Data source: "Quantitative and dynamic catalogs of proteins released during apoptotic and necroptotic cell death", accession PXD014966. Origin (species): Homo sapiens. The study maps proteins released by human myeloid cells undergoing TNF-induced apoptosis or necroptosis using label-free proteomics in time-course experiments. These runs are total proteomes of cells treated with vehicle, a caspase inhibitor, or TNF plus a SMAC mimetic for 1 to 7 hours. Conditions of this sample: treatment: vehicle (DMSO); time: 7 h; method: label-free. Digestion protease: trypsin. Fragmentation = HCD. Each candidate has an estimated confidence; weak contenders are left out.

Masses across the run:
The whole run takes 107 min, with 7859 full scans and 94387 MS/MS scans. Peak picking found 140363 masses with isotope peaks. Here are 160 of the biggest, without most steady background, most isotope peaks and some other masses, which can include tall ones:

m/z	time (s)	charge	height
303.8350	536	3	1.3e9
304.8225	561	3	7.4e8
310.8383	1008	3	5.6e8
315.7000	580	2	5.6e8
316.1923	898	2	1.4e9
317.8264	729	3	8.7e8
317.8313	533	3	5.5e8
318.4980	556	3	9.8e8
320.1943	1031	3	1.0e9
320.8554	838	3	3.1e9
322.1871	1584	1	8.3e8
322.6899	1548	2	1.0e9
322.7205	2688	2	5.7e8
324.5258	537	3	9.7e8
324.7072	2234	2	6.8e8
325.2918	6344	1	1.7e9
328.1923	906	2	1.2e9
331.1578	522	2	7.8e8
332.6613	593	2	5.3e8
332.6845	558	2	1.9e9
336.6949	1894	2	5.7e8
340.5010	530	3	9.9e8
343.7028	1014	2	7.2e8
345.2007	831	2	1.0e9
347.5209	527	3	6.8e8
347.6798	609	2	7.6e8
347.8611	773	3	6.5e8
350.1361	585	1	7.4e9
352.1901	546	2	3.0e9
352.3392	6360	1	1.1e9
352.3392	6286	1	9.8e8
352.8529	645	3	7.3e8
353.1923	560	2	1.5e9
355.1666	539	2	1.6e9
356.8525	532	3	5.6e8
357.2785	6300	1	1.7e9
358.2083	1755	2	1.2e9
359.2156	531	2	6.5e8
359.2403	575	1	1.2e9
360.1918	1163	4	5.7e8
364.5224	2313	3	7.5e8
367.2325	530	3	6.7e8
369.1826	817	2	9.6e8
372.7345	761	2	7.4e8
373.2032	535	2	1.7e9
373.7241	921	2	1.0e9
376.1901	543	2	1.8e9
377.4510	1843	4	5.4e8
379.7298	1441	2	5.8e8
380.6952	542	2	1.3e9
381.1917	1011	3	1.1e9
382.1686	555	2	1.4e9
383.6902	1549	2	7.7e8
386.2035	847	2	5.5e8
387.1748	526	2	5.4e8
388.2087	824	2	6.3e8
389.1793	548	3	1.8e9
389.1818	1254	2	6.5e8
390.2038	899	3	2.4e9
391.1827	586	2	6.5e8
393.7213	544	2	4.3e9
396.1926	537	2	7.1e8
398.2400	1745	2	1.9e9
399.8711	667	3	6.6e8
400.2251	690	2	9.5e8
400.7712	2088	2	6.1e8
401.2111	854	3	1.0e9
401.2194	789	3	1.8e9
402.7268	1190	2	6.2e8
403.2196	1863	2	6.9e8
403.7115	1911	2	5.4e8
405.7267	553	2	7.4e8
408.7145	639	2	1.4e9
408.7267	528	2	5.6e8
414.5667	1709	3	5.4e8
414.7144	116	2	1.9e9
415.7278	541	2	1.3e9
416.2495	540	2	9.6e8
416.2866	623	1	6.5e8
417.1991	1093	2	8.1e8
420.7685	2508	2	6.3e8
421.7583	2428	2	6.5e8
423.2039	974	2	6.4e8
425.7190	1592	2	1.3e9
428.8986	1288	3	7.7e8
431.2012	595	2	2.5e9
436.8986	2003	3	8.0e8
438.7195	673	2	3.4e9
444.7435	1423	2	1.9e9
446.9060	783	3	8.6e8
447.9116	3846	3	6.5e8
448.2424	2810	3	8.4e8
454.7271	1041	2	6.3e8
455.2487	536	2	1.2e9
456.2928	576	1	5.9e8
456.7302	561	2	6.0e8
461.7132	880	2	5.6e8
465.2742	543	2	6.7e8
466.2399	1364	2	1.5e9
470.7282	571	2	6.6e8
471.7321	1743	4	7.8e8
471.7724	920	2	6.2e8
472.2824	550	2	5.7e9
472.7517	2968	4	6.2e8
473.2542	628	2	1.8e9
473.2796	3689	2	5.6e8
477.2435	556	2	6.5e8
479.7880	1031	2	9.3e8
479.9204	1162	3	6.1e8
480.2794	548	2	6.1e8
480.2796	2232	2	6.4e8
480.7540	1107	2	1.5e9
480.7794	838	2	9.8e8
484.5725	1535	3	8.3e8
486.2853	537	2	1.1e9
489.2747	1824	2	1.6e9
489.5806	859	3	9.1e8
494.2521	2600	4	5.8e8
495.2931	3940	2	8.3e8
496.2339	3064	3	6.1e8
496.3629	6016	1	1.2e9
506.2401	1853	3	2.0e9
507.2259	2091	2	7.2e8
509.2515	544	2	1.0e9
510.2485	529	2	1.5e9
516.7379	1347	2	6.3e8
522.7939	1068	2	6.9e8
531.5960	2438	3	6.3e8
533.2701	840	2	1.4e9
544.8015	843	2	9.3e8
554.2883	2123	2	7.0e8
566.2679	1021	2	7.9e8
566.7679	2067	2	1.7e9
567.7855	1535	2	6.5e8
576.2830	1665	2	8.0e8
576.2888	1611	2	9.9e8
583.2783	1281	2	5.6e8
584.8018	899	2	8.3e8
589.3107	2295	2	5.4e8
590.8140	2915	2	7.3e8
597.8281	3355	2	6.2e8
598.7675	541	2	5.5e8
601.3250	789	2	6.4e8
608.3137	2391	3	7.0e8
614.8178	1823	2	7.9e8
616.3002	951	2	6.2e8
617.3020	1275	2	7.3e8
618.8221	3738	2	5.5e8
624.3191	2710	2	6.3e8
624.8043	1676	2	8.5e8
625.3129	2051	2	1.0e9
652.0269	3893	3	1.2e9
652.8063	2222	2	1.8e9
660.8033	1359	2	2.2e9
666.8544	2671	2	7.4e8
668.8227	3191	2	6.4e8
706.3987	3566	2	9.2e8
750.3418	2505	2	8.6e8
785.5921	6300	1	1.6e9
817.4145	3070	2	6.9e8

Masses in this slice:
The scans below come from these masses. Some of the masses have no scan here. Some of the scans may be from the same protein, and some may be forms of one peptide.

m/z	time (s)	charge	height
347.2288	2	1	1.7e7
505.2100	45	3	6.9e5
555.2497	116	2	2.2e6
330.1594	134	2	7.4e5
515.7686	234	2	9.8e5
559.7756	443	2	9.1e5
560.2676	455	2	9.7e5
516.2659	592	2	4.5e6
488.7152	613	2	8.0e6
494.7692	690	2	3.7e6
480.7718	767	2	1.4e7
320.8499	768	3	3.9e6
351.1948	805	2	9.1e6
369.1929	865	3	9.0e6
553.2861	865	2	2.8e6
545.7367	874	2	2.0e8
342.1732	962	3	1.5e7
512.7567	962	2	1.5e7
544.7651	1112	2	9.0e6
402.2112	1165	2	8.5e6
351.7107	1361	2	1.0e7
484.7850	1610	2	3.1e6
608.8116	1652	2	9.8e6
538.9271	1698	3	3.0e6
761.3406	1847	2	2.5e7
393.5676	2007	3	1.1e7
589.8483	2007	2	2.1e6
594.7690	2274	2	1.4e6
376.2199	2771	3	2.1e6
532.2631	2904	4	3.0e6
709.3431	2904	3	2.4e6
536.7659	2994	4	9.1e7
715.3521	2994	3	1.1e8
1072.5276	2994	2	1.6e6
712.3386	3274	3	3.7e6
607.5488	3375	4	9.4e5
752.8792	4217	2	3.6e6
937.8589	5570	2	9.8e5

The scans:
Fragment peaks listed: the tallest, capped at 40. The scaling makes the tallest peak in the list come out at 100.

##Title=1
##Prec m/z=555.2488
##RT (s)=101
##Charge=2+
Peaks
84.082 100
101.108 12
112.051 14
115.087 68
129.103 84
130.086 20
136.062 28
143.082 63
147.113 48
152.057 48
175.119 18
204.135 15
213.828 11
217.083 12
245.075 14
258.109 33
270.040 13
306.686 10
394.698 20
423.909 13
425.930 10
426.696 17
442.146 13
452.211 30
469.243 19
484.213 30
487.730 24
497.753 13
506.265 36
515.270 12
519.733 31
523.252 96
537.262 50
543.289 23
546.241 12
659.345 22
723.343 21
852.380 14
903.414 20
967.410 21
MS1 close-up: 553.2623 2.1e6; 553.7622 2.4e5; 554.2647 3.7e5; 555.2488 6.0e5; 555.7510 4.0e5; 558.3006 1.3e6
Ion assignments: 147.113 is y1 +K, 723.343 is y6, 852.380 is y7 +E, 426.696 is y7 2+, 967.410 is y8 +D, 484.213 is y8 2+, 519.733 is y9 2+ +A, 143.082 is b2 +AA, 258.109 is b3 +D, 129.103 is y1-H2O, 130.086 is y1-NH3, 659.345 is y6-CH4SO, 394.698 is y7-CH4SO 2+, 903.414 is y8-CH4SO, 452.211 is y8-CH4SO 2+, 487.730 is y9-CH4SO 2+, 115.087 is a2, 523.252 is precursor-CH4SO 2+, 546.241 is precursor-H2O 2+, 84.082 is immonium K-NH3, 101.108 is immonium K
Proposed sequence: AADESERGM(ox)K (confident, 99%)

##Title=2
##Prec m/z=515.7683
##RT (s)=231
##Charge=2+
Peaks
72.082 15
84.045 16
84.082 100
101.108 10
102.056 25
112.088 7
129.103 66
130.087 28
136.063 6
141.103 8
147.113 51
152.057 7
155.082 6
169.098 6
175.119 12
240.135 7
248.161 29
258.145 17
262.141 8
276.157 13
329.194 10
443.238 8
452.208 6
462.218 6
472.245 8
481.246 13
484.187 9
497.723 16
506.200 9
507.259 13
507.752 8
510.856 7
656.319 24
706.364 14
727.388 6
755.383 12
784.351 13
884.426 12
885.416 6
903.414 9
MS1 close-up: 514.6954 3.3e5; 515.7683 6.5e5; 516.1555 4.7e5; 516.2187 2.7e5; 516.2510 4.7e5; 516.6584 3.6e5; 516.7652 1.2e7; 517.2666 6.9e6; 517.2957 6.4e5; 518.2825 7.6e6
Ion assignments: 147.113 is y1 +K, 276.157 is y2 +E, 656.319 is b5, 755.383 is b6 +V, 884.426 is b7 +E, 129.103 is y1-H2O, 130.087 is y1-NH3, 258.145 is y2-H2O, 727.388 is a6, 507.259 is precursor-NH3 2+, 72.082 is immonium V, 84.045 is immonium E-H2O, 84.082 is immonium K-NH3, 101.108 is immonium K, 102.056 is immonium E, 112.088 is immonium R-NH3
Proposed sequence: RQNQEVEK (probable, 90%)

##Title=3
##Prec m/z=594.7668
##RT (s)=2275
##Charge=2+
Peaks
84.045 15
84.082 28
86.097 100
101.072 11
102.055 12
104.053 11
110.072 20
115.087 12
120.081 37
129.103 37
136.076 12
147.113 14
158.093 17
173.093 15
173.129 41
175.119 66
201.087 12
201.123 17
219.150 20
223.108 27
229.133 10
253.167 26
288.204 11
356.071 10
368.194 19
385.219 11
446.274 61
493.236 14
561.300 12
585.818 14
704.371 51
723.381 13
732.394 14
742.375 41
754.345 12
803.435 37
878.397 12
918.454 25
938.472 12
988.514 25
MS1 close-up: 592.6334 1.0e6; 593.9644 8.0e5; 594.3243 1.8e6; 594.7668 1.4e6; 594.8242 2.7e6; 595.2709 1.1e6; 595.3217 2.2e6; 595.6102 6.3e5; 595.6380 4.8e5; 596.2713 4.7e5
Ion assignments: 175.119 is y1 +R, 493.236 is y5, 754.345 is y7 +NF, 201.087 is b2 +AE, 158.093 is y1-NH3, 173.093 is a2, 84.045 is immonium E-H2O, 102.055 is immonium E, 120.081 is immonium F
Proposed sequence: AESFNFSSSGR (probable, 90%)

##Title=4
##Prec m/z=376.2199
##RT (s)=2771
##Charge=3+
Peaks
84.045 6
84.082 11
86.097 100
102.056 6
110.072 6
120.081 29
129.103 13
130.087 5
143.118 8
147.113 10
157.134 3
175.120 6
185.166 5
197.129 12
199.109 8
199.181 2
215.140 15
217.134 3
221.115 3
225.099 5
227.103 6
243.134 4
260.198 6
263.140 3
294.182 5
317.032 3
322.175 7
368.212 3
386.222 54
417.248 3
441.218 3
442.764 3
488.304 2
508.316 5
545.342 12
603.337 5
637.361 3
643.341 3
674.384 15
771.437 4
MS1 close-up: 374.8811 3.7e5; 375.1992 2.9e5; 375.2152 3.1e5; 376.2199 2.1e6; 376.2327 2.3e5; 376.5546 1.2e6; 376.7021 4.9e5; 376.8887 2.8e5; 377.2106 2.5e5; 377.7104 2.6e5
Ion assignments: 147.113 is y1 +K, 545.342 is y4 +IRE, 674.384 is y5 +E, 771.437 is y6 +P, 386.222 is y6 2+, 442.764 is y7 2+ +L, 243.134 is b2 +EL, 129.103 is y1-H2O, 130.087 is y1-NH3, 417.248 is b7-H2O 2+, 102.056 is a1, 215.140 is a2, 199.109 is internal-PE-CO, 227.103 is internal-PE, 84.045 is immonium E-H2O, 84.082 is immonium K-NH3, 86.097 is immonium L/I
Proposed sequence: ELLPEIREK (confident, 99%)

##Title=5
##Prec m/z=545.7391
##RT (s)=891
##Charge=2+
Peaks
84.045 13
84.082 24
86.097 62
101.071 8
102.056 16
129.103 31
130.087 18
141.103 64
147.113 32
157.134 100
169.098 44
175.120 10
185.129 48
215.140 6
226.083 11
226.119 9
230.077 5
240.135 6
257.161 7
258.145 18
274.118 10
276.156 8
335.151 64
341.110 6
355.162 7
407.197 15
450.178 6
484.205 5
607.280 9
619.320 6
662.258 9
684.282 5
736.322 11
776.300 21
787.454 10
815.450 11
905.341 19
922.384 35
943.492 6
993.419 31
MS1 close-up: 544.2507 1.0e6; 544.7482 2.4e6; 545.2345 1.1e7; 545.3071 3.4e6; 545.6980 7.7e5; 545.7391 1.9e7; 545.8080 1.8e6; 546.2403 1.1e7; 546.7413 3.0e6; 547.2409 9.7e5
Ion assignments: 147.113 is y1 +K, 276.156 is y2 +E, 407.197 is y3 +M, 607.280 is y5 +AE, 736.322 is y6 +E, 922.384 is y8 +GE, 993.419 is y9 +A, 169.098 is b2 +PA, 226.119 is b3 +G, 355.162 is b4 +E, 484.205 is b5 +E, 684.282 is b7 +AE, 129.103 is y1-H2O, 130.087 is y1-NH3, 258.145 is y2-H2O, 141.103 is a2, 84.045 is immonium E-H2O, 84.082 is immonium K-NH3, 102.056 is immonium E
Proposed sequence: PAGEEAEMEK (confident, 99%)

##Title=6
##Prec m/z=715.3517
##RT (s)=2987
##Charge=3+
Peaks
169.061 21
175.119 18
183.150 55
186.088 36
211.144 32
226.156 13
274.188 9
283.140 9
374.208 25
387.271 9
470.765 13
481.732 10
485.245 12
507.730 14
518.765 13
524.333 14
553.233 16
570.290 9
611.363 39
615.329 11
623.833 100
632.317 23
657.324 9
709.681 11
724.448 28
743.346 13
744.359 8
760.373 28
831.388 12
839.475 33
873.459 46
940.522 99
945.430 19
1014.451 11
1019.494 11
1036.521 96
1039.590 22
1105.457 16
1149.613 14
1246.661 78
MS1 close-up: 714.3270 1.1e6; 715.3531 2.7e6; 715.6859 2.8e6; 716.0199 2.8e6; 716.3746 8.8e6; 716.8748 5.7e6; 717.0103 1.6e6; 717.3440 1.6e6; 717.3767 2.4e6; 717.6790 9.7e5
Ion assignments: 175.119 is y1 +R, 274.188 is y2 +V, 387.271 is y3 +L, 524.333 is y4 +H, 611.363 is y5 +S, 724.448 is y6 +I, 839.475 is y7 +D, 940.522 is y8 +T, 470.765 is y8 2+, 1039.590 is y9 +V, 226.156 is b2 +KP, 570.290 is b6, 657.324 is b7 +S, 744.359 is b8 +S, 831.388 is b9 +S, 945.430 is b10 +N, 1105.457 is b11 +C(cam), 553.233 is b11 2+, 709.681 is precursor-NH3 3+
Proposed sequence: KPTDGASSSNC(cam)VTDISHLVR (confident, 99%)

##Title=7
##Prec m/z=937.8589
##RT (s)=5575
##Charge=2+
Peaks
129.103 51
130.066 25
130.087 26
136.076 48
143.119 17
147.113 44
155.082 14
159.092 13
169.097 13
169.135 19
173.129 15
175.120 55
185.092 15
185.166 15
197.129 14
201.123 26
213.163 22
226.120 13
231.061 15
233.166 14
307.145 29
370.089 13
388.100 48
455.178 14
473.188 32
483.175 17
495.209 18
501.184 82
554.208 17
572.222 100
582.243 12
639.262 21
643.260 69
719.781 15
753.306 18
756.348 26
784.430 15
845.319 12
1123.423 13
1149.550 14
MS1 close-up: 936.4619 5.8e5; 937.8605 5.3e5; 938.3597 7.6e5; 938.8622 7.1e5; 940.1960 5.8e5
Ion assignments: no ion series assigned
Proposed sequence: no reliable match

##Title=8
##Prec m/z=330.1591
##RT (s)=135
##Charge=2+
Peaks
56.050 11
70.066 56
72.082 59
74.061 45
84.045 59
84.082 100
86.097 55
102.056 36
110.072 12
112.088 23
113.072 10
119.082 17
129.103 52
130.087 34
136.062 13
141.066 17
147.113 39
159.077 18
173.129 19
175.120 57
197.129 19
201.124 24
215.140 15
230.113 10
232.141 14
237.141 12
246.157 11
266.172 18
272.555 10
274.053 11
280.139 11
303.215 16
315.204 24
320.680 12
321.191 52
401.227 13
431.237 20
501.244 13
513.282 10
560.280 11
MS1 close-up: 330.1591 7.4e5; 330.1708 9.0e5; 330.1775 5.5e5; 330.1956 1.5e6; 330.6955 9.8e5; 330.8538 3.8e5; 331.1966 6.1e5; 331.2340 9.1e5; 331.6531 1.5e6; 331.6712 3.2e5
Ion assignments: 175.120 is y1 +R, 232.141 is y2 +G, 501.244 is y5 +GPD, 159.077 is b2 +GT, 141.066 is b2-H2O, 70.066 is immonium P, 74.061 is immonium T, 112.088 is immonium R-NH3
Proposed sequence: GTGPDGR (likely, 80%)

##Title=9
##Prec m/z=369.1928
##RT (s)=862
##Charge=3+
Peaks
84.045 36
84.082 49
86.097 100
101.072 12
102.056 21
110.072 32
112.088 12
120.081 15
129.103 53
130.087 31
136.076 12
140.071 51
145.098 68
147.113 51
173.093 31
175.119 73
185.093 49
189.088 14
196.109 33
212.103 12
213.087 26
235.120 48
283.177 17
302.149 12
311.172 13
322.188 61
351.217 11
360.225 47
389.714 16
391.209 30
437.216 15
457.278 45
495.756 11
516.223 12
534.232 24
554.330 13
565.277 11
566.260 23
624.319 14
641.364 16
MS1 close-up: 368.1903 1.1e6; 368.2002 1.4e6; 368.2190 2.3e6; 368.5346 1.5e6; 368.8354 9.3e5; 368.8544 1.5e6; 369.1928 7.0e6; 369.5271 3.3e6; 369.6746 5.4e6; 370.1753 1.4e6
Ion assignments: 147.113 is y1 +K, 360.225 is y4 +GGV, 457.278 is y5 +P, 554.330 is y6 +P, 641.364 is y7 +S, 389.714 is y8 2+ +H, 129.103 is y1-H2O, 130.087 is y1-NH3, 213.087 is b2-H2O, 534.232 is b5-H2O, 102.056 is a1, 212.103 is internal-PGG, 311.172 is internal-PGGV, 84.045 is immonium E-H2O, 84.082 is immonium K-NH3, 110.072 is immonium H
Proposed sequence: ETPHSPPGGVK (confident, 99%)

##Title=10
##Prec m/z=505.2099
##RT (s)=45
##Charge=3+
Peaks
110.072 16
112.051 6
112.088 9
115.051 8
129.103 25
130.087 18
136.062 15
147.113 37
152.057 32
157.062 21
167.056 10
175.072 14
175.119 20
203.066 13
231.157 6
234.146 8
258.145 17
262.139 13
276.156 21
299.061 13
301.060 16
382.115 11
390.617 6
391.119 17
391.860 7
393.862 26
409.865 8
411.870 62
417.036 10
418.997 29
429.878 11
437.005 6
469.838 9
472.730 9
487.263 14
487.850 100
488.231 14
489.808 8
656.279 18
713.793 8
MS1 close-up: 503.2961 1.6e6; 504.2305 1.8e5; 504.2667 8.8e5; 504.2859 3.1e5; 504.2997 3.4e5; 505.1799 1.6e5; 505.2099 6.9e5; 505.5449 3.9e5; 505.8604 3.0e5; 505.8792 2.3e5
Ion assignments: 147.113 is y1 +K, 276.156 is y2 +E, 656.279 is y13 2+, 713.793 is y14 2+ +D, 203.066 is b2 +SD, 129.103 is y1-H2O, 130.087 is y1-NH3, 258.145 is y2-H2O, 175.072 is a2, 110.072 is immonium H
Proposed sequence: SDGGSHHSEAEGSEK (probable, 90%)

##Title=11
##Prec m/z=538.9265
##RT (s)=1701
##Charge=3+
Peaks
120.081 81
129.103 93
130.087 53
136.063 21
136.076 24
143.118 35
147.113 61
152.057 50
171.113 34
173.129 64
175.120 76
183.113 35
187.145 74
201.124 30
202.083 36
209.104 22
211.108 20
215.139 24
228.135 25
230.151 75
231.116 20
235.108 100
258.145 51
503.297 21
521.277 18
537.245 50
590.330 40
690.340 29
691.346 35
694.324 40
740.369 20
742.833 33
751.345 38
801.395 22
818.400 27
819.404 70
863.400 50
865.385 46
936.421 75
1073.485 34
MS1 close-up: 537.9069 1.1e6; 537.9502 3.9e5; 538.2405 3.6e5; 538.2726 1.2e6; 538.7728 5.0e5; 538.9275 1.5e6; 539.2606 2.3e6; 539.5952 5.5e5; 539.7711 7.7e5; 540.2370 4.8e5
Ion assignments: 175.120 is y1 +R, 503.297 is y5, 590.330 is y6 +S, 865.385 is y8 +C(cam)D, 936.421 is y9 +A, 1073.485 is y10 +H, 537.245 is y10 2+, 694.324 is y13 2+ +SNL, 751.345 is y14 2+ +N, 228.135 is b2 +LN, 742.833 is y14-NH3 2+, 211.108 is b2-NH3
Proposed sequence: LNSNLHAC(cam)DSGASIR (confident, 99%)

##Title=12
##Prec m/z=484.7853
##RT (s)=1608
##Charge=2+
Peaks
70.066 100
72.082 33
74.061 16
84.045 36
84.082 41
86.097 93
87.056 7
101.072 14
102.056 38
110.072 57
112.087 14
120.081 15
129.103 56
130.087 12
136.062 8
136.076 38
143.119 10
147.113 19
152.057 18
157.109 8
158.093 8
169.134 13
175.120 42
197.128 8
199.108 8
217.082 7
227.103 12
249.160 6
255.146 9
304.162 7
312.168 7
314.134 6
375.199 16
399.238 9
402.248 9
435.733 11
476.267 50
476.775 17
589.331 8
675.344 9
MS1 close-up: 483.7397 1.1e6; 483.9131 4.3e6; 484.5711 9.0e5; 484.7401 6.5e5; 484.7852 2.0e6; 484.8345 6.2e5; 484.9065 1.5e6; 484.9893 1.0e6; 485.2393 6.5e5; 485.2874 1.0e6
Ion assignments: no ion series assigned
Proposed sequence: none found

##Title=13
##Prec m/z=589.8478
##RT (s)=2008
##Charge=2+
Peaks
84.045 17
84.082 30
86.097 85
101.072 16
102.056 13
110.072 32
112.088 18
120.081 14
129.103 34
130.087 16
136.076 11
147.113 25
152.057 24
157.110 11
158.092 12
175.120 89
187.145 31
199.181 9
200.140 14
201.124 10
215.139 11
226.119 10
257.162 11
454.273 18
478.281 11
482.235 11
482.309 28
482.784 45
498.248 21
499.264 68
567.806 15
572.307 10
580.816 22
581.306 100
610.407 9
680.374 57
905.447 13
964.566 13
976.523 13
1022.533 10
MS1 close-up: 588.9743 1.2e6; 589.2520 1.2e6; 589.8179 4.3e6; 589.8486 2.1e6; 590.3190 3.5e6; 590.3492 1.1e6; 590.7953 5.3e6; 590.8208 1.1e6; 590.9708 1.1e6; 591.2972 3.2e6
Ion assignments: 175.120 is y1 +R, 482.309 is y4 +PPL, 610.407 is y5 +K, 454.273 is y8 2+ +PAE, 964.566 is y9 +G, 482.784 is y9 2+, 215.139 is b2 +TL, 157.110 is y1-H2O, 158.092 is y1-NH3, 187.145 is a2, 226.119 is internal-GPA, 84.045 is immonium E-H2O, 84.082 is immonium K-NH3, 86.097 is immonium L/I, 102.056 is immonium E, 112.088 is immonium R-NH3
Proposed sequence: TLGPAEKPPLR (confident, 99%)
Probable second peptide in the scan: RLNDFASTVR (2+, m/z 589.82): 499.264 is b4, 680.374 is y6, 905.447 is b8, 1022.533 is y9

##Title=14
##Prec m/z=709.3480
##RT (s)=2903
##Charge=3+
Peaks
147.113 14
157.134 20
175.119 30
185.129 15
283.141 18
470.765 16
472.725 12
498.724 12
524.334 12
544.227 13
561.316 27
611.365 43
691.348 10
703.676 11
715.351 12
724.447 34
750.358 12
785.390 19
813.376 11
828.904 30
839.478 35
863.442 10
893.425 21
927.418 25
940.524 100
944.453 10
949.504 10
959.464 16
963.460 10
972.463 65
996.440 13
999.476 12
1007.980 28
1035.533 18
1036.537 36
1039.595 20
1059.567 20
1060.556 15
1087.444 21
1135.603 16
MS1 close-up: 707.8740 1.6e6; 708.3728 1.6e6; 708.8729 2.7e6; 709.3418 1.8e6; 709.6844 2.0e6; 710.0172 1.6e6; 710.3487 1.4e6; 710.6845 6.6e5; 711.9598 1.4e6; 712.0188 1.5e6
Ion assignments: 175.119 is y1 +R, 524.334 is y4 +HLV, 611.365 is y5 +S, 724.447 is y6 +I, 839.478 is y7 +D, 940.524 is y8 +T, 470.765 is y8 2+, 1039.595 is y9 +V, 999.476 is y19 2+, 813.376 is b9, 927.418 is b10 +N, 1087.444 is b11 +C(cam), 544.227 is b11 2+, 703.676 is precursor-NH3 3+
Proposed sequence: KPTD(-h2o)GASSSNC(cam)VTDISHLVR (possible, 45%) / KPT(-h2o)DGASSSNC(cam)VTDISHLVR (unlikely, 20%) / KPTDGAS(-h2o)SSNC(cam)VTDISHLVR (unlikely, 5%) / KPTDGASS(-h2o)SNC(cam)VTDISHLVR (unlikely, 5%)

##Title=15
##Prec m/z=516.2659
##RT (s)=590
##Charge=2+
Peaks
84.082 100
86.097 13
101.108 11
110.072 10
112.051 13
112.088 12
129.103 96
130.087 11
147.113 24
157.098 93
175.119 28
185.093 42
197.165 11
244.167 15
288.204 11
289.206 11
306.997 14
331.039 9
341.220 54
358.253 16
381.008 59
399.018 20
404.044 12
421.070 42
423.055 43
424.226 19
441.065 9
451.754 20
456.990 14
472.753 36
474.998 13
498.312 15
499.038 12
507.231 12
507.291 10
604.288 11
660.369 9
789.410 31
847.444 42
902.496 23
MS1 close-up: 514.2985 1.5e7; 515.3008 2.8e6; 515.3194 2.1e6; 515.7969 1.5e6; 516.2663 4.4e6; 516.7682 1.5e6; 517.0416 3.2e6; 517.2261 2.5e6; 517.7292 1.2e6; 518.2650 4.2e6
Ion assignments: 147.113 is y1 +K, 244.167 is y2 +P, 341.220 is y3 +P, 847.444 is y8, 424.226 is y8 2+, 472.753 is y9 2+ +P, 185.093 is b2 +SP, 129.103 is y1-H2O, 130.087 is y1-NH3, 157.098 is a2, 507.231 is internal-PNASH, 604.288 is internal-PPNASH, 84.082 is immonium K-NH3, 101.108 is immonium K, 110.072 is immonium H
Proposed sequence: SPPNASHPPK (confident, 99%)

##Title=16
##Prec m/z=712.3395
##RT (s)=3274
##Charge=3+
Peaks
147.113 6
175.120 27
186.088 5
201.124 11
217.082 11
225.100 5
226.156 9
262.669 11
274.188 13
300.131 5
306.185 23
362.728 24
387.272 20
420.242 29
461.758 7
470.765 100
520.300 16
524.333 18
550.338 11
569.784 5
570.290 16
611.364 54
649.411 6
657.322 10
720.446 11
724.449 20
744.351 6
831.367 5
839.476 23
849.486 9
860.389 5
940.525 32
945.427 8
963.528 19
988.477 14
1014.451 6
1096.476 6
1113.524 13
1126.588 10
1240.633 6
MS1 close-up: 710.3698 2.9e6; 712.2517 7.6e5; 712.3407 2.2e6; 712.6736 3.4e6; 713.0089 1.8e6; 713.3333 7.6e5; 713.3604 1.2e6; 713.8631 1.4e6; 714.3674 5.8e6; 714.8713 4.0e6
Relative to scan 6, this peptide measures about 9.04 Da lighter. Shared peaks include scan 6's y2, y3, y4, y5, y6, y7, y8 and y8 2+.
Ion assignments: 175.120 is y1 +R, 274.188 is y2 +V, 387.272 is y3 +L, 524.333 is y4 +H, 262.669 is y4 2+, 611.364 is y5 +S, 306.185 is y5 2+, 724.449 is y6 +I, 362.728 is y6 2+, 839.476 is y7 +D, 420.242 is y7 2+, 940.525 is y8 +T, 470.765 is y8 2+, 520.300 is y9 2+ +V, 226.156 is b2 +KP, 570.290 is b6, 657.322 is b7 +S, 744.351 is b8 +S, 945.427 is b10 +SN, 461.758 is y8-H2O 2+, 201.124 is internal-VT, 217.082 is internal-TD, 225.100 is internal-SH
Proposed sequence: KPTDGASSSNC(triox)VTDISHLVR (probable, 90%)

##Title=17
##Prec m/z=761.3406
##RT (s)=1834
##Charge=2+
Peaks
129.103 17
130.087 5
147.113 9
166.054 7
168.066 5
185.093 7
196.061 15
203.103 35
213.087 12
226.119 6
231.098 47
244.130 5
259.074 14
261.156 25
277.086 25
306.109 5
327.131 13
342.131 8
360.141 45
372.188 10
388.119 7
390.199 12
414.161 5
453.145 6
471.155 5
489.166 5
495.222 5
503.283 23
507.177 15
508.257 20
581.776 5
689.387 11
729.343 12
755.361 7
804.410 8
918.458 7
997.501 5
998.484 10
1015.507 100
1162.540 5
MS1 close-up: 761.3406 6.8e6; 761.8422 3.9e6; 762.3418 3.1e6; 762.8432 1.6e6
Ion assignments: 147.113 is y1 +K, 261.156 is y2 +N, 390.199 is y3 +E, 503.283 is y4 +L, 689.387 is y6 +SV, 804.410 is y7 +D, 918.458 is y8 +N, 1015.507 is y9 +P, 508.257 is y9 2+, 1162.540 is y10 +M(ox), 581.776 is y10 2+, 231.098 is b2 +TE, 360.141 is b3 +E, 507.177 is b4 +M(ox), 129.103 is y1-H2O, 130.087 is y1-NH3, 244.130 is y2-NH3, 372.188 is y3-H2O, 997.501 is y9-H2O, 998.484 is y9-NH3, 213.087 is b2-H2O, 342.131 is b3-H2O, 489.166 is b4-H2O, 203.103 is a2, 729.343 is precursor-CH4SO 2+, 259.074 is internal-EM(ox)-H2O, 277.086 is internal-EM(ox), 327.131 is internal-PND, 414.161 is internal-PNDS
Proposed sequence: TEEM(ox)PNDSVLENK (confident, 99%)

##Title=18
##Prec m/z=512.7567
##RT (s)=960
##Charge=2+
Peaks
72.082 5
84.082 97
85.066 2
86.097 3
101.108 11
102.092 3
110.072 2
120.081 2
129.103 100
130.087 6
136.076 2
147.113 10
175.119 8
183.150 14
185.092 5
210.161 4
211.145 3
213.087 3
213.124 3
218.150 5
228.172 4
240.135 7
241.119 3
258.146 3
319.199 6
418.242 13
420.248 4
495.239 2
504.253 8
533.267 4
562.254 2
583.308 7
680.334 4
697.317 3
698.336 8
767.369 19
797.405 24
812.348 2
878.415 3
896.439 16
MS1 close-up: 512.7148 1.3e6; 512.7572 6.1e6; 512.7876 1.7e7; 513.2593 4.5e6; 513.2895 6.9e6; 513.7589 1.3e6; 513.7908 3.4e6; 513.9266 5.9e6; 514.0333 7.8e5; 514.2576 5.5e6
Ion assignments: 175.119 is y1 +R, 418.242 is y4 +GSV, 533.267 is y5 +D, 680.334 is y6 +F, 767.369 is y7 +S, 258.146 is b2 +KE, 240.135 is b2-H2O, 241.119 is b2-NH3, 101.108 is a1, 72.082 is immonium V, 84.082 is immonium K-NH3, 120.081 is immonium F
Proposed sequence: KESFDGSVR (confident, 99%)

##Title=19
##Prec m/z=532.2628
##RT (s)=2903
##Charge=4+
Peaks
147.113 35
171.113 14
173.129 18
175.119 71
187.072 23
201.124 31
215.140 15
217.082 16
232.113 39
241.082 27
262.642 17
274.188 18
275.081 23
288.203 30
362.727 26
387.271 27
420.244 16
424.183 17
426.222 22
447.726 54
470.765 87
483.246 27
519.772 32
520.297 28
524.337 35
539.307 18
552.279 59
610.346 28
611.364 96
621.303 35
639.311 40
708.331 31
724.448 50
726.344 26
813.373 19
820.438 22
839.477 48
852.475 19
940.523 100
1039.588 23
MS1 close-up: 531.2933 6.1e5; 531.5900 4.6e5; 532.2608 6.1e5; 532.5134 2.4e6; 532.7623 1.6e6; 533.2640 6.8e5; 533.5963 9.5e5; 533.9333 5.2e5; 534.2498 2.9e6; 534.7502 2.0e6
Against scan 6, this peptide measures about 18.01 Da lighter. Shared peaks include scan 6's y3, y4, y5, y6, y7, y8, y8 2+ and y9. Shifted by that mass: scan 6's b6 to 552.279, b7 to 639.311, b8 to 726.344, b9 to 813.373.
Ion assignments: 175.119 is y1 +R, 274.188 is y2 +V, 387.271 is y3 +L, 524.337 is y4 +H, 611.364 is y5 +S, 724.448 is y6 +I, 362.727 is y6 2+, 839.477 is y7 +D, 420.244 is y7 2+, 940.523 is y8 +T, 470.765 is y8 2+, 1039.588 is y9 +V, 520.297 is y9 2+, 552.279 is b6, 639.311 is b7 +S, 726.344 is b8 +S, 813.373 is b9 +S, 621.303 is b7-H2O, 708.331 is b8-H2O, 173.129 is internal-VT-CO, 201.124 is internal-VT, 217.082 is internal-TD, 275.081 is internal-NC(cam), 424.183 is internal-PTD(-h2o)GA
Proposed sequence: KPTD(-h2o)GASSSNC(cam)VTDISHLVR (possible, 60%) / KPT(-h2o)DGASSSNC(cam)VTDISHLVR (unlikely, 25%)

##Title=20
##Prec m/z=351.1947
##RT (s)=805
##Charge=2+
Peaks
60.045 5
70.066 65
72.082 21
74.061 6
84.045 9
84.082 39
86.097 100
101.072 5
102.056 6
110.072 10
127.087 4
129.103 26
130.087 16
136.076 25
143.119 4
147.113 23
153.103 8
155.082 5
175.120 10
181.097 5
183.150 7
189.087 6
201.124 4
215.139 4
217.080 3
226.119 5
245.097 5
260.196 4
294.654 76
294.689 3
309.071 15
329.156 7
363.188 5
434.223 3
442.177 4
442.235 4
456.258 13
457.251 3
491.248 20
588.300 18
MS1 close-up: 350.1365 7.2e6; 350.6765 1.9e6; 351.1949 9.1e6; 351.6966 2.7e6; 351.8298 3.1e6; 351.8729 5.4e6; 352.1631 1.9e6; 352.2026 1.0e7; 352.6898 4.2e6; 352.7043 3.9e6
Ion assignments: 147.113 is y1 +K, 363.188 is y3 +SE, 434.223 is y4 +A, 491.248 is y5 +G, 588.300 is y6 +P, 294.654 is y6 2+, 129.103 is y1-H2O, 130.087 is y1-NH3, 183.150 is a2, 127.087 is internal-PG-CO, 155.082 is internal-PG, 189.087 is internal-SE-CO, 217.080 is internal-SE, 226.119 is internal-PGA, 60.045 is immonium S, 70.066 is immonium P, 84.045 is immonium E-H2O, 84.082 is immonium K-NH3, 86.097 is immonium L/I, 102.056 is immonium E
Proposed sequence: LPGASEK (confident, 99%)

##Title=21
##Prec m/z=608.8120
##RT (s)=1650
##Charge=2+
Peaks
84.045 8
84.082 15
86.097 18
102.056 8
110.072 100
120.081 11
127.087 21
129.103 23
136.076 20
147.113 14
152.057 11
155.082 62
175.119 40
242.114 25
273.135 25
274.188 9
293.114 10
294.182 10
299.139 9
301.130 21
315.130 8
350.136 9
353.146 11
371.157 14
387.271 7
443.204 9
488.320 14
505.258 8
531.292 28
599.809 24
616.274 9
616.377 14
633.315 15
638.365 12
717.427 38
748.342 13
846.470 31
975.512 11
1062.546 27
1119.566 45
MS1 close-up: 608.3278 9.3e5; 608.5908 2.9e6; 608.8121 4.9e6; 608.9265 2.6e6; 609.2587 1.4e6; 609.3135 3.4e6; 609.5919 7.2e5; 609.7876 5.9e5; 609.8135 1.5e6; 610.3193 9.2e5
Ion assignments: 175.119 is y1 +R, 274.188 is y2 +V, 387.271 is y3 +L, 488.320 is y4 +T, 616.377 is y5 +Q, 717.427 is y6 +T, 846.470 is y7 +E, 975.512 is y8 +E, 1062.546 is y9 +S, 1119.566 is y10 +G, 155.082 is b2 +PG, 242.114 is b3 +S, 371.157 is b4 +E, 353.146 is b4-H2O, 127.087 is a2, 599.809 is precursor-H2O 2+, 84.045 is immonium E-H2O, 86.097 is immonium L/I, 102.056 is immonium E
Proposed sequence: PGSEETQTLVR (confident, 99%)

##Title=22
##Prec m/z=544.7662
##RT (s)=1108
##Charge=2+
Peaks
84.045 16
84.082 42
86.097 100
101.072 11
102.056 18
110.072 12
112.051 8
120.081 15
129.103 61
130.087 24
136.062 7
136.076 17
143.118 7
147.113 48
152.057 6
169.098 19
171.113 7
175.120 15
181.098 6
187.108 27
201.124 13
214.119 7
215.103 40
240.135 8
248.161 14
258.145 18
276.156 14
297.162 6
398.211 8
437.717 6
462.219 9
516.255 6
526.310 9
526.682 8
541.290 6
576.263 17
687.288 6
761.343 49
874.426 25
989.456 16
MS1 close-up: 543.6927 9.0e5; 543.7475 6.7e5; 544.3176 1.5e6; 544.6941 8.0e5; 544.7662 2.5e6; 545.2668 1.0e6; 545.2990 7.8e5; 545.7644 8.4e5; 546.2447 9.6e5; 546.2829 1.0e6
Ion assignments: 147.113 is y1 +K, 276.156 is y2 +E, 462.219 is y4 +GE, 576.263 is y5 +N, 761.343 is y7 +GQ, 874.426 is y8 +L, 437.717 is y8 2+, 989.456 is y9 +D, 215.103 is b2 +VD, 129.103 is y1-H2O, 130.087 is y1-NH3, 258.145 is y2-H2O, 187.108 is a2, 143.118 is internal-LG-CO, 171.113 is internal-LG, 84.045 is immonium E-H2O, 84.082 is immonium K-NH3, 86.097 is immonium L/I, 101.072 is immonium Q, 102.056 is immonium E
Proposed sequence: VDLGQNGEEK (confident, 99%)

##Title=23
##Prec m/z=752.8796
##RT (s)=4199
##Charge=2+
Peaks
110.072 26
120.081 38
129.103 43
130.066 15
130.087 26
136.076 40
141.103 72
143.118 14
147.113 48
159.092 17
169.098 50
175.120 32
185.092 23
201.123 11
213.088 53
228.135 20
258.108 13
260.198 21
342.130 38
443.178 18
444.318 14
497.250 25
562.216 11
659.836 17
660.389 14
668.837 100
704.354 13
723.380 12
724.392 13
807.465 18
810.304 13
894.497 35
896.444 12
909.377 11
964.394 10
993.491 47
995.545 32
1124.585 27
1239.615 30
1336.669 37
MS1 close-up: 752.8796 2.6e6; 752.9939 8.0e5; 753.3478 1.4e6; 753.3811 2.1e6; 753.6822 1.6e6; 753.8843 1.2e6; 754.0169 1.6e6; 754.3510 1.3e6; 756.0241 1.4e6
Ion assignments: no ion series assigned
Proposed sequence: unassigned

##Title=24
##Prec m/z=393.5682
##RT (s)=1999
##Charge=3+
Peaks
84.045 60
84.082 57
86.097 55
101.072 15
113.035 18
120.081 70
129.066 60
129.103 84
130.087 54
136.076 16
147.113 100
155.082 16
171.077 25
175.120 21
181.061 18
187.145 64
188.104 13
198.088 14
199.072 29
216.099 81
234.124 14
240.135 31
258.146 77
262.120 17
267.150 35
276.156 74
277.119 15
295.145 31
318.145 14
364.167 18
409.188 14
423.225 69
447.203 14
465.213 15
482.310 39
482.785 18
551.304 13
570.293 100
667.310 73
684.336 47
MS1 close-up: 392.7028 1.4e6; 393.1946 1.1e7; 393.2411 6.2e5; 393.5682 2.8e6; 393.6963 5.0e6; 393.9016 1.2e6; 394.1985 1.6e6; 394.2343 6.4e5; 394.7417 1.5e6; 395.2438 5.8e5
The same neutral mass as scan 13, at another charge and at about the same time. Shared peaks include scan 13's y1, y4 and y9 2+.
Ion assignments: 175.120 is y1 +R, 482.310 is y4 +PPL, 482.785 is y9 2+, 187.145 is a2, 84.045 is immonium E-H2O, 84.082 is immonium K-NH3, 86.097 is immonium L/I
Proposed sequence: TLGPAEKPPLR (probable, 90%)

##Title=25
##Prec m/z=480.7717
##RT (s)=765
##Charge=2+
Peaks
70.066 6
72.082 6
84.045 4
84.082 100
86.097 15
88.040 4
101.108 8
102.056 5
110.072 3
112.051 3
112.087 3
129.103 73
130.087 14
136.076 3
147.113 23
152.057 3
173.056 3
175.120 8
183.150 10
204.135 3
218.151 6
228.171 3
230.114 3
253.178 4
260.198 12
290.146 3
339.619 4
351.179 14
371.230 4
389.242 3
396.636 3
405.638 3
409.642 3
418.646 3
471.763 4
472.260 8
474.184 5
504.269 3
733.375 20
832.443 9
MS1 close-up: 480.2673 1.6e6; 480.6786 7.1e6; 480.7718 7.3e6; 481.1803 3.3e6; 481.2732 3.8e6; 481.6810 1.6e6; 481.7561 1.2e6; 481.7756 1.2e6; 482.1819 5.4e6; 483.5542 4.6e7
Ion assignments: 147.113 is y1 +K, 260.198 is y2 +L, 389.242 is y3 +E, 504.269 is y4 +D, 733.375 is y6 +TQ, 832.443 is y7 +V, 228.171 is b2 +KV, 351.179 is b6 2+, 129.103 is y1-H2O, 130.087 is y1-NH3, 371.230 is y3-H2O, 101.108 is a1, 472.260 is precursor-NH3 2+, 474.184 is internal-TQDE, 72.082 is immonium V, 84.045 is immonium E-H2O, 84.082 is immonium K-NH3, 86.097 is immonium L/I, 88.040 is immonium D, 102.056 is immonium E
Proposed sequence: KVTQDELK (confident, 99%)

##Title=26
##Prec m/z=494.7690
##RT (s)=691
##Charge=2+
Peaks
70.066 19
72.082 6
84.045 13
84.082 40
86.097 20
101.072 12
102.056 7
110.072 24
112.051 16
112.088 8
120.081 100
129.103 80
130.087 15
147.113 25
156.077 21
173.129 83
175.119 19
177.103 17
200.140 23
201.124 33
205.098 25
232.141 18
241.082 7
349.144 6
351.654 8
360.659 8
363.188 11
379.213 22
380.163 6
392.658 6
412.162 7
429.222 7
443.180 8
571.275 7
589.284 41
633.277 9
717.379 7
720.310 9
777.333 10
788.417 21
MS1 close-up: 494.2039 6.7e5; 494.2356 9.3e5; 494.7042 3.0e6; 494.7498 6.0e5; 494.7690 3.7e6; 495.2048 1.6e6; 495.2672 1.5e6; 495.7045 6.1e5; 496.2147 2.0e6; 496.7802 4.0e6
Ion assignments: 147.113 is y1 +K, 363.188 is y3 +TD, 589.284 is y5 +PE, 717.379 is y6 +K, 788.417 is y7 +A, 201.124 is b2 +SL, 129.103 is y1-H2O, 130.087 is y1-NH3, 571.275 is y5-H2O, 173.129 is a2, 443.180 is internal-PETD, 70.066 is immonium P, 84.045 is immonium E-H2O, 84.082 is immonium K-NH3, 86.097 is immonium L/I, 102.056 is immonium E
Proposed sequence: SLAKPETDK (confident, 99%)

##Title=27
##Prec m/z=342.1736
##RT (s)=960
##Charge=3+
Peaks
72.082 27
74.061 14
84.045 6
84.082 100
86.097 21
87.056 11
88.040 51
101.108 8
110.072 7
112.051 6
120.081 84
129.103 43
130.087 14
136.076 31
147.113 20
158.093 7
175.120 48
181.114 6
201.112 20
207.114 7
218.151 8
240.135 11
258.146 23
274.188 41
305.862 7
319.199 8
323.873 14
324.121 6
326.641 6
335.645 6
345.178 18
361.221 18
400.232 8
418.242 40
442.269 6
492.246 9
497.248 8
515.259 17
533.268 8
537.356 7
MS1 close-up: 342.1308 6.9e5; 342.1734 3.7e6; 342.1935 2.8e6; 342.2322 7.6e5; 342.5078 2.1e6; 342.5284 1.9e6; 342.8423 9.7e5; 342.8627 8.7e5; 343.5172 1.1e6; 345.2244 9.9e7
Same neutral mass as scan 18, in a different charge state and at about the same time. Recurring here: scan 18's b2, y1, y4 and y5.
Ion assignments: 175.120 is y1 +R, 274.188 is y2 +V, 361.221 is y3 +S, 181.114 is y3 2+, 418.242 is y4 +G, 533.268 is y5 +D, 258.146 is b2 +KE, 345.178 is b3 +S, 492.246 is b4 +F, 158.093 is y1-NH3, 400.232 is y4-H2O, 201.112 is y4-NH3 2+, 515.259 is y5-H2O, 240.135 is b2-H2O, 101.108 is a1, 72.082 is immonium V, 84.045 is immonium E-H2O, 84.082 is immonium K-NH3, 88.040 is immonium D, 120.081 is immonium F
Proposed sequence: KESFDGSVR (confident, 99%)

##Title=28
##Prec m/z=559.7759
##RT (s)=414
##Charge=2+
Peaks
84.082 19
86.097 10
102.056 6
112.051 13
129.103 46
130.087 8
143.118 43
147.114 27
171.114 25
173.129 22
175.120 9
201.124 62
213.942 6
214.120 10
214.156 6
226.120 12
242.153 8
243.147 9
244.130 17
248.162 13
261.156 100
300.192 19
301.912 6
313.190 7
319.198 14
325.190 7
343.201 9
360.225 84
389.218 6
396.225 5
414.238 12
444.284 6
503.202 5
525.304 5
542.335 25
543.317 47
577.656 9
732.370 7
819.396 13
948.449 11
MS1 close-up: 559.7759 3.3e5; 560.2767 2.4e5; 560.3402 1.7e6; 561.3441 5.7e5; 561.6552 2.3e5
Ion assignments: 147.114 is y1 +K, 389.218 is y4 +NGA, 732.370 is y7 +SQQ, 819.396 is y8 +S, 948.449 is y9 +E, 171.114 is b2 +AV, 129.103 is y1-H2O, 130.087 is y1-NH3, 201.124 is y2-NH3, 143.118 is a2, 84.082 is immonium K-NH3, 102.056 is immonium E
Proposed sequence: AVESSQQNGAK (confident, 99%)

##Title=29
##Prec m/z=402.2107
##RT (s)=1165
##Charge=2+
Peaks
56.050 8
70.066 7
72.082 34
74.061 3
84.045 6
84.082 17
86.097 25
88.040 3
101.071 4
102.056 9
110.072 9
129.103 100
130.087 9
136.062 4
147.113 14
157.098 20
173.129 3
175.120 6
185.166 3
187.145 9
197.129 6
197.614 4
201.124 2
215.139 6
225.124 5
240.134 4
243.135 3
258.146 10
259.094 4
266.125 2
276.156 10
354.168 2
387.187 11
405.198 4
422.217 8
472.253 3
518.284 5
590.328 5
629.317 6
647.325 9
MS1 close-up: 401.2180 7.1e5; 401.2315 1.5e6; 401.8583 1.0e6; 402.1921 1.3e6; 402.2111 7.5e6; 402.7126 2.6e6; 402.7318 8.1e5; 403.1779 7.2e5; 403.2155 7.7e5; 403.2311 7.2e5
Ion assignments: 147.113 is y1 +K, 276.156 is y2 +E, 405.198 is y3 +E, 518.284 is y4 +I, 647.325 is y5 +E, 157.098 is b2 +GV, 130.087 is y1-NH3, 387.187 is y3-H2O, 629.317 is y5-H2O, 129.103 is a2, 258.146 is a3, 215.139 is internal-EI-CO, 225.124 is internal-EI-H2O, 243.135 is internal-EI, 259.094 is internal-EE, 72.082 is immonium V, 84.045 is immonium E-H2O, 84.082 is immonium K-NH3, 86.097 is immonium L/I, 102.056 is immonium E
Proposed sequence: GVEIEEK (probable, 95%)

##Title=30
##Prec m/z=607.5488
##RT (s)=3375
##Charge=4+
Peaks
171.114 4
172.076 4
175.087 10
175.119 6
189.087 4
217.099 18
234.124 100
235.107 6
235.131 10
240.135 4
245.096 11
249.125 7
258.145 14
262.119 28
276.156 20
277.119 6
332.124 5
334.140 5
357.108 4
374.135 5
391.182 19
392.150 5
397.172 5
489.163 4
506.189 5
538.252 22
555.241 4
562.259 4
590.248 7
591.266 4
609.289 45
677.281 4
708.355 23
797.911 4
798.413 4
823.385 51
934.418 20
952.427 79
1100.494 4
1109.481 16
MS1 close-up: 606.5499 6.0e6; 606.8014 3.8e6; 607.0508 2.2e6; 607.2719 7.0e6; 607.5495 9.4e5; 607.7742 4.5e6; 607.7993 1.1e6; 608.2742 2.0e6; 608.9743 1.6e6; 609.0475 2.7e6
Ion assignments: 175.119 is y1 +R, 797.911 is y14 2+, 171.114 is b2 +GL, 258.145 is b3 +S, 240.135 is b3-H2O, 798.413 is y14 2+ iso1
Proposed sequence: GLSEDTTEETLKESFDGSVRAR (possible, 60%)
Probable second peptide in the scan: NFEDVAFDEK (2+, m/z 607.27): 262.119 is b2, 276.156 is y2, 391.182 is y3, 506.189 is b4, 538.252 is y4, 609.289 is y5, 708.355 is y6, 823.385 is y7, 952.427 is y8

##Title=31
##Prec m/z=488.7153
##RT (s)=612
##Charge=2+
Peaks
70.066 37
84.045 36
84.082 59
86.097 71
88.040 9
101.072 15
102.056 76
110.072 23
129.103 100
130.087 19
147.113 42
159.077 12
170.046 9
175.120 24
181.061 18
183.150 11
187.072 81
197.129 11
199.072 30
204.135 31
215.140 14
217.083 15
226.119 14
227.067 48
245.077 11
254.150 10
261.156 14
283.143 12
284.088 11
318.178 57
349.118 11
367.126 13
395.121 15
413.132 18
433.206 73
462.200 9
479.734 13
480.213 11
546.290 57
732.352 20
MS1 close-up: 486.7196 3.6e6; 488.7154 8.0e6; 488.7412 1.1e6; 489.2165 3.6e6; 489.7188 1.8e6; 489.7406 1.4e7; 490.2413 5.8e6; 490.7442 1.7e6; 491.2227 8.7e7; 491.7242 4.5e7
Ion assignments: 147.113 is y1 +K, 261.156 is y2 +N, 318.178 is y3 +G, 433.206 is y4 +D, 546.290 is y5 +I, 732.352 is y7 +GE, 245.077 is b2 +ED, 129.103 is y1-H2O, 130.087 is y1-NH3, 227.067 is b2-H2O, 284.088 is b3-H2O, 413.132 is b4-H2O, 102.056 is a1, 217.083 is a2, 159.077 is internal-GE-CO, 187.072 is internal-GE, 84.045 is immonium E-H2O, 84.082 is immonium K-NH3, 86.097 is immonium L/I, 88.040 is immonium D
Proposed sequence: EDGEIDGNK (confident, 99%)

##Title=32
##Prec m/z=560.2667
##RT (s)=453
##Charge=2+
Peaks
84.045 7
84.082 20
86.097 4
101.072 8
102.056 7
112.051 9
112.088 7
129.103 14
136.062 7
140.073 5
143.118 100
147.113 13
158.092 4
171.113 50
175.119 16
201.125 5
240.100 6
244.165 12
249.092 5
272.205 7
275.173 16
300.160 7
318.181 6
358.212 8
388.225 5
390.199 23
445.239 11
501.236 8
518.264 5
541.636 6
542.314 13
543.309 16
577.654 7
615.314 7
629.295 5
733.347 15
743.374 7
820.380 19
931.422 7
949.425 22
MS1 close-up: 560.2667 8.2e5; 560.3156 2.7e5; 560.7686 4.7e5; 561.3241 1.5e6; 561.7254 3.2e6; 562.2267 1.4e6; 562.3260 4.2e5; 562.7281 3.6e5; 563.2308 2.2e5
Relative to scan 28, the neutral mass is about 0.98 Da heavier. Shared peaks include that scan's b2 and y1. Moved by the same mass: scan 28's y4 to 390.199, y7 to 733.347, y8 to 820.380, y9 to 949.425.
Ion assignments: 147.113 is y1 +K, 275.173 is y3 +GA, 390.199 is y4 +N(deam), 518.264 is y5 +Q, 733.347 is y7 +SQ, 820.380 is y8 +S, 949.425 is y9 +E, 171.113 is b2 +AV, 300.160 is b3 +E, 129.103 is y1-H2O, 201.125 is y2-NH3, 501.236 is y5-NH3, 629.295 is y6-NH3, 931.422 is y9-H2O, 143.118 is a2, 84.045 is immonium E-H2O, 84.082 is immonium K-NH3, 101.072 is immonium Q, 102.056 is immonium E
Proposed sequence: AVESSQQN(deam)GAK (confident, 99%)

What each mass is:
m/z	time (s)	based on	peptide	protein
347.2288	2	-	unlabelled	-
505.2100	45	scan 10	SDGGSHHSEAEGSEK	LEO1
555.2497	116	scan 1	AADESERGM(ox)K	TPM4 (or a close relative)
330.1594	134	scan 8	GTGPDGR (uncertain)	DLAT, if the peptide is right
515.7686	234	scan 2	RQNQEVEK	TBCC
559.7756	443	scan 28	AVESSQQNGAK	RCSD1
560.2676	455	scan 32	AVESSQQN(deam)GAK	RCSD1
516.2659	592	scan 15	SPPNASHPPK	RCSD1
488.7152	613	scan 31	EDGEIDGNK	NCL
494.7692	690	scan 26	SLAKPETDK	NASP
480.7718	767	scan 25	KVTQDELK	NCL
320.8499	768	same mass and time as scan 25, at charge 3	KVTQDELK	NCL
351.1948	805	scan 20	LPGASEK	NOL9
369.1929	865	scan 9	ETPHSPPGGVK	RCSD1
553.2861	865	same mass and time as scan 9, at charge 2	ETPHSPPGGVK	RCSD1
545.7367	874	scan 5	PAGEEAEMEK	RCSD1
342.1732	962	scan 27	KESFDGSVR	NCL
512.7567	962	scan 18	KESFDGSVR	NCL
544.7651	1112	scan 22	VDLGQNGEEK	RCSD1
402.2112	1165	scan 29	GVEIEEK	PPCS (or a close relative)
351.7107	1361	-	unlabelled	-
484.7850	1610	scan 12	unlabelled	-
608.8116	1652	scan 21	PGSEETQTLVR	EEF1G
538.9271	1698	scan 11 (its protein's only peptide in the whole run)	LNSNLHAC(cam)DSGASIR	TRPM2 (rests on one peptide)
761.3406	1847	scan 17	TEEM(ox)PNDSVLENK	NASP
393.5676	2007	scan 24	TLGPAEKPPLR	RCSD1
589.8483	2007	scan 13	TLGPAEKPPLR	RCSD1
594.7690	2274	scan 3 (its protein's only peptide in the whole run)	AESFNFSSSGR	PUS10 (rests on one peptide)
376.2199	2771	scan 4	ELLPEIREK	NASP
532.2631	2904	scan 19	KPTD(-h2o)GASSSNC(cam)VTDISHLVR (site uncertain)	NASP
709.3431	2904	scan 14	KPTD(-h2o)GASSSNC(cam)VTDISHLVR (only a guess)	NASP, if the peptide is right
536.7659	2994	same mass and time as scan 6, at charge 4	KPTDGASSSNC(cam)VTDISHLVR	NASP
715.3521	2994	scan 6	KPTDGASSSNC(cam)VTDISHLVR	NASP
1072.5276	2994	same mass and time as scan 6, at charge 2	KPTDGASSSNC(cam)VTDISHLVR	NASP
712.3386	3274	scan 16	KPTDGASSSNC(triox)VTDISHLVR	NASP
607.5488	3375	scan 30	GLSEDTTEETLKESFDGSVRAR (uncertain)	NCL, if the peptide is right
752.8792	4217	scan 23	unlabelled	-
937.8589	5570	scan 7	unlabelled	-

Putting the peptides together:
- Scans 4, 6, 16, 17, 19 and 26: 4 peptides of Nuclear autoantigenic sperm protein (NASP, P49321). These scans cover residues 164-172, 490-502, 644-652 and 698-717 of its 788 residues. Scan 14 may belong here too.
- Scans 5, 9, 13, 15, 22, 24, 28 and 32: 6 peptides of CapZ-interacting protein (RCSD1, Q6JBY9). These scans cover residues 58-77, 189-199, 230-240, 304-313 and 347-357 of its 416 residues.
- Scans 18, 25, 27 and 31: 3 peptides of Nucleolin (NCL, P19338). These scans cover residues 403-410, 589-597 and 631-639 of its 710 residues. Scan 30 may belong here too.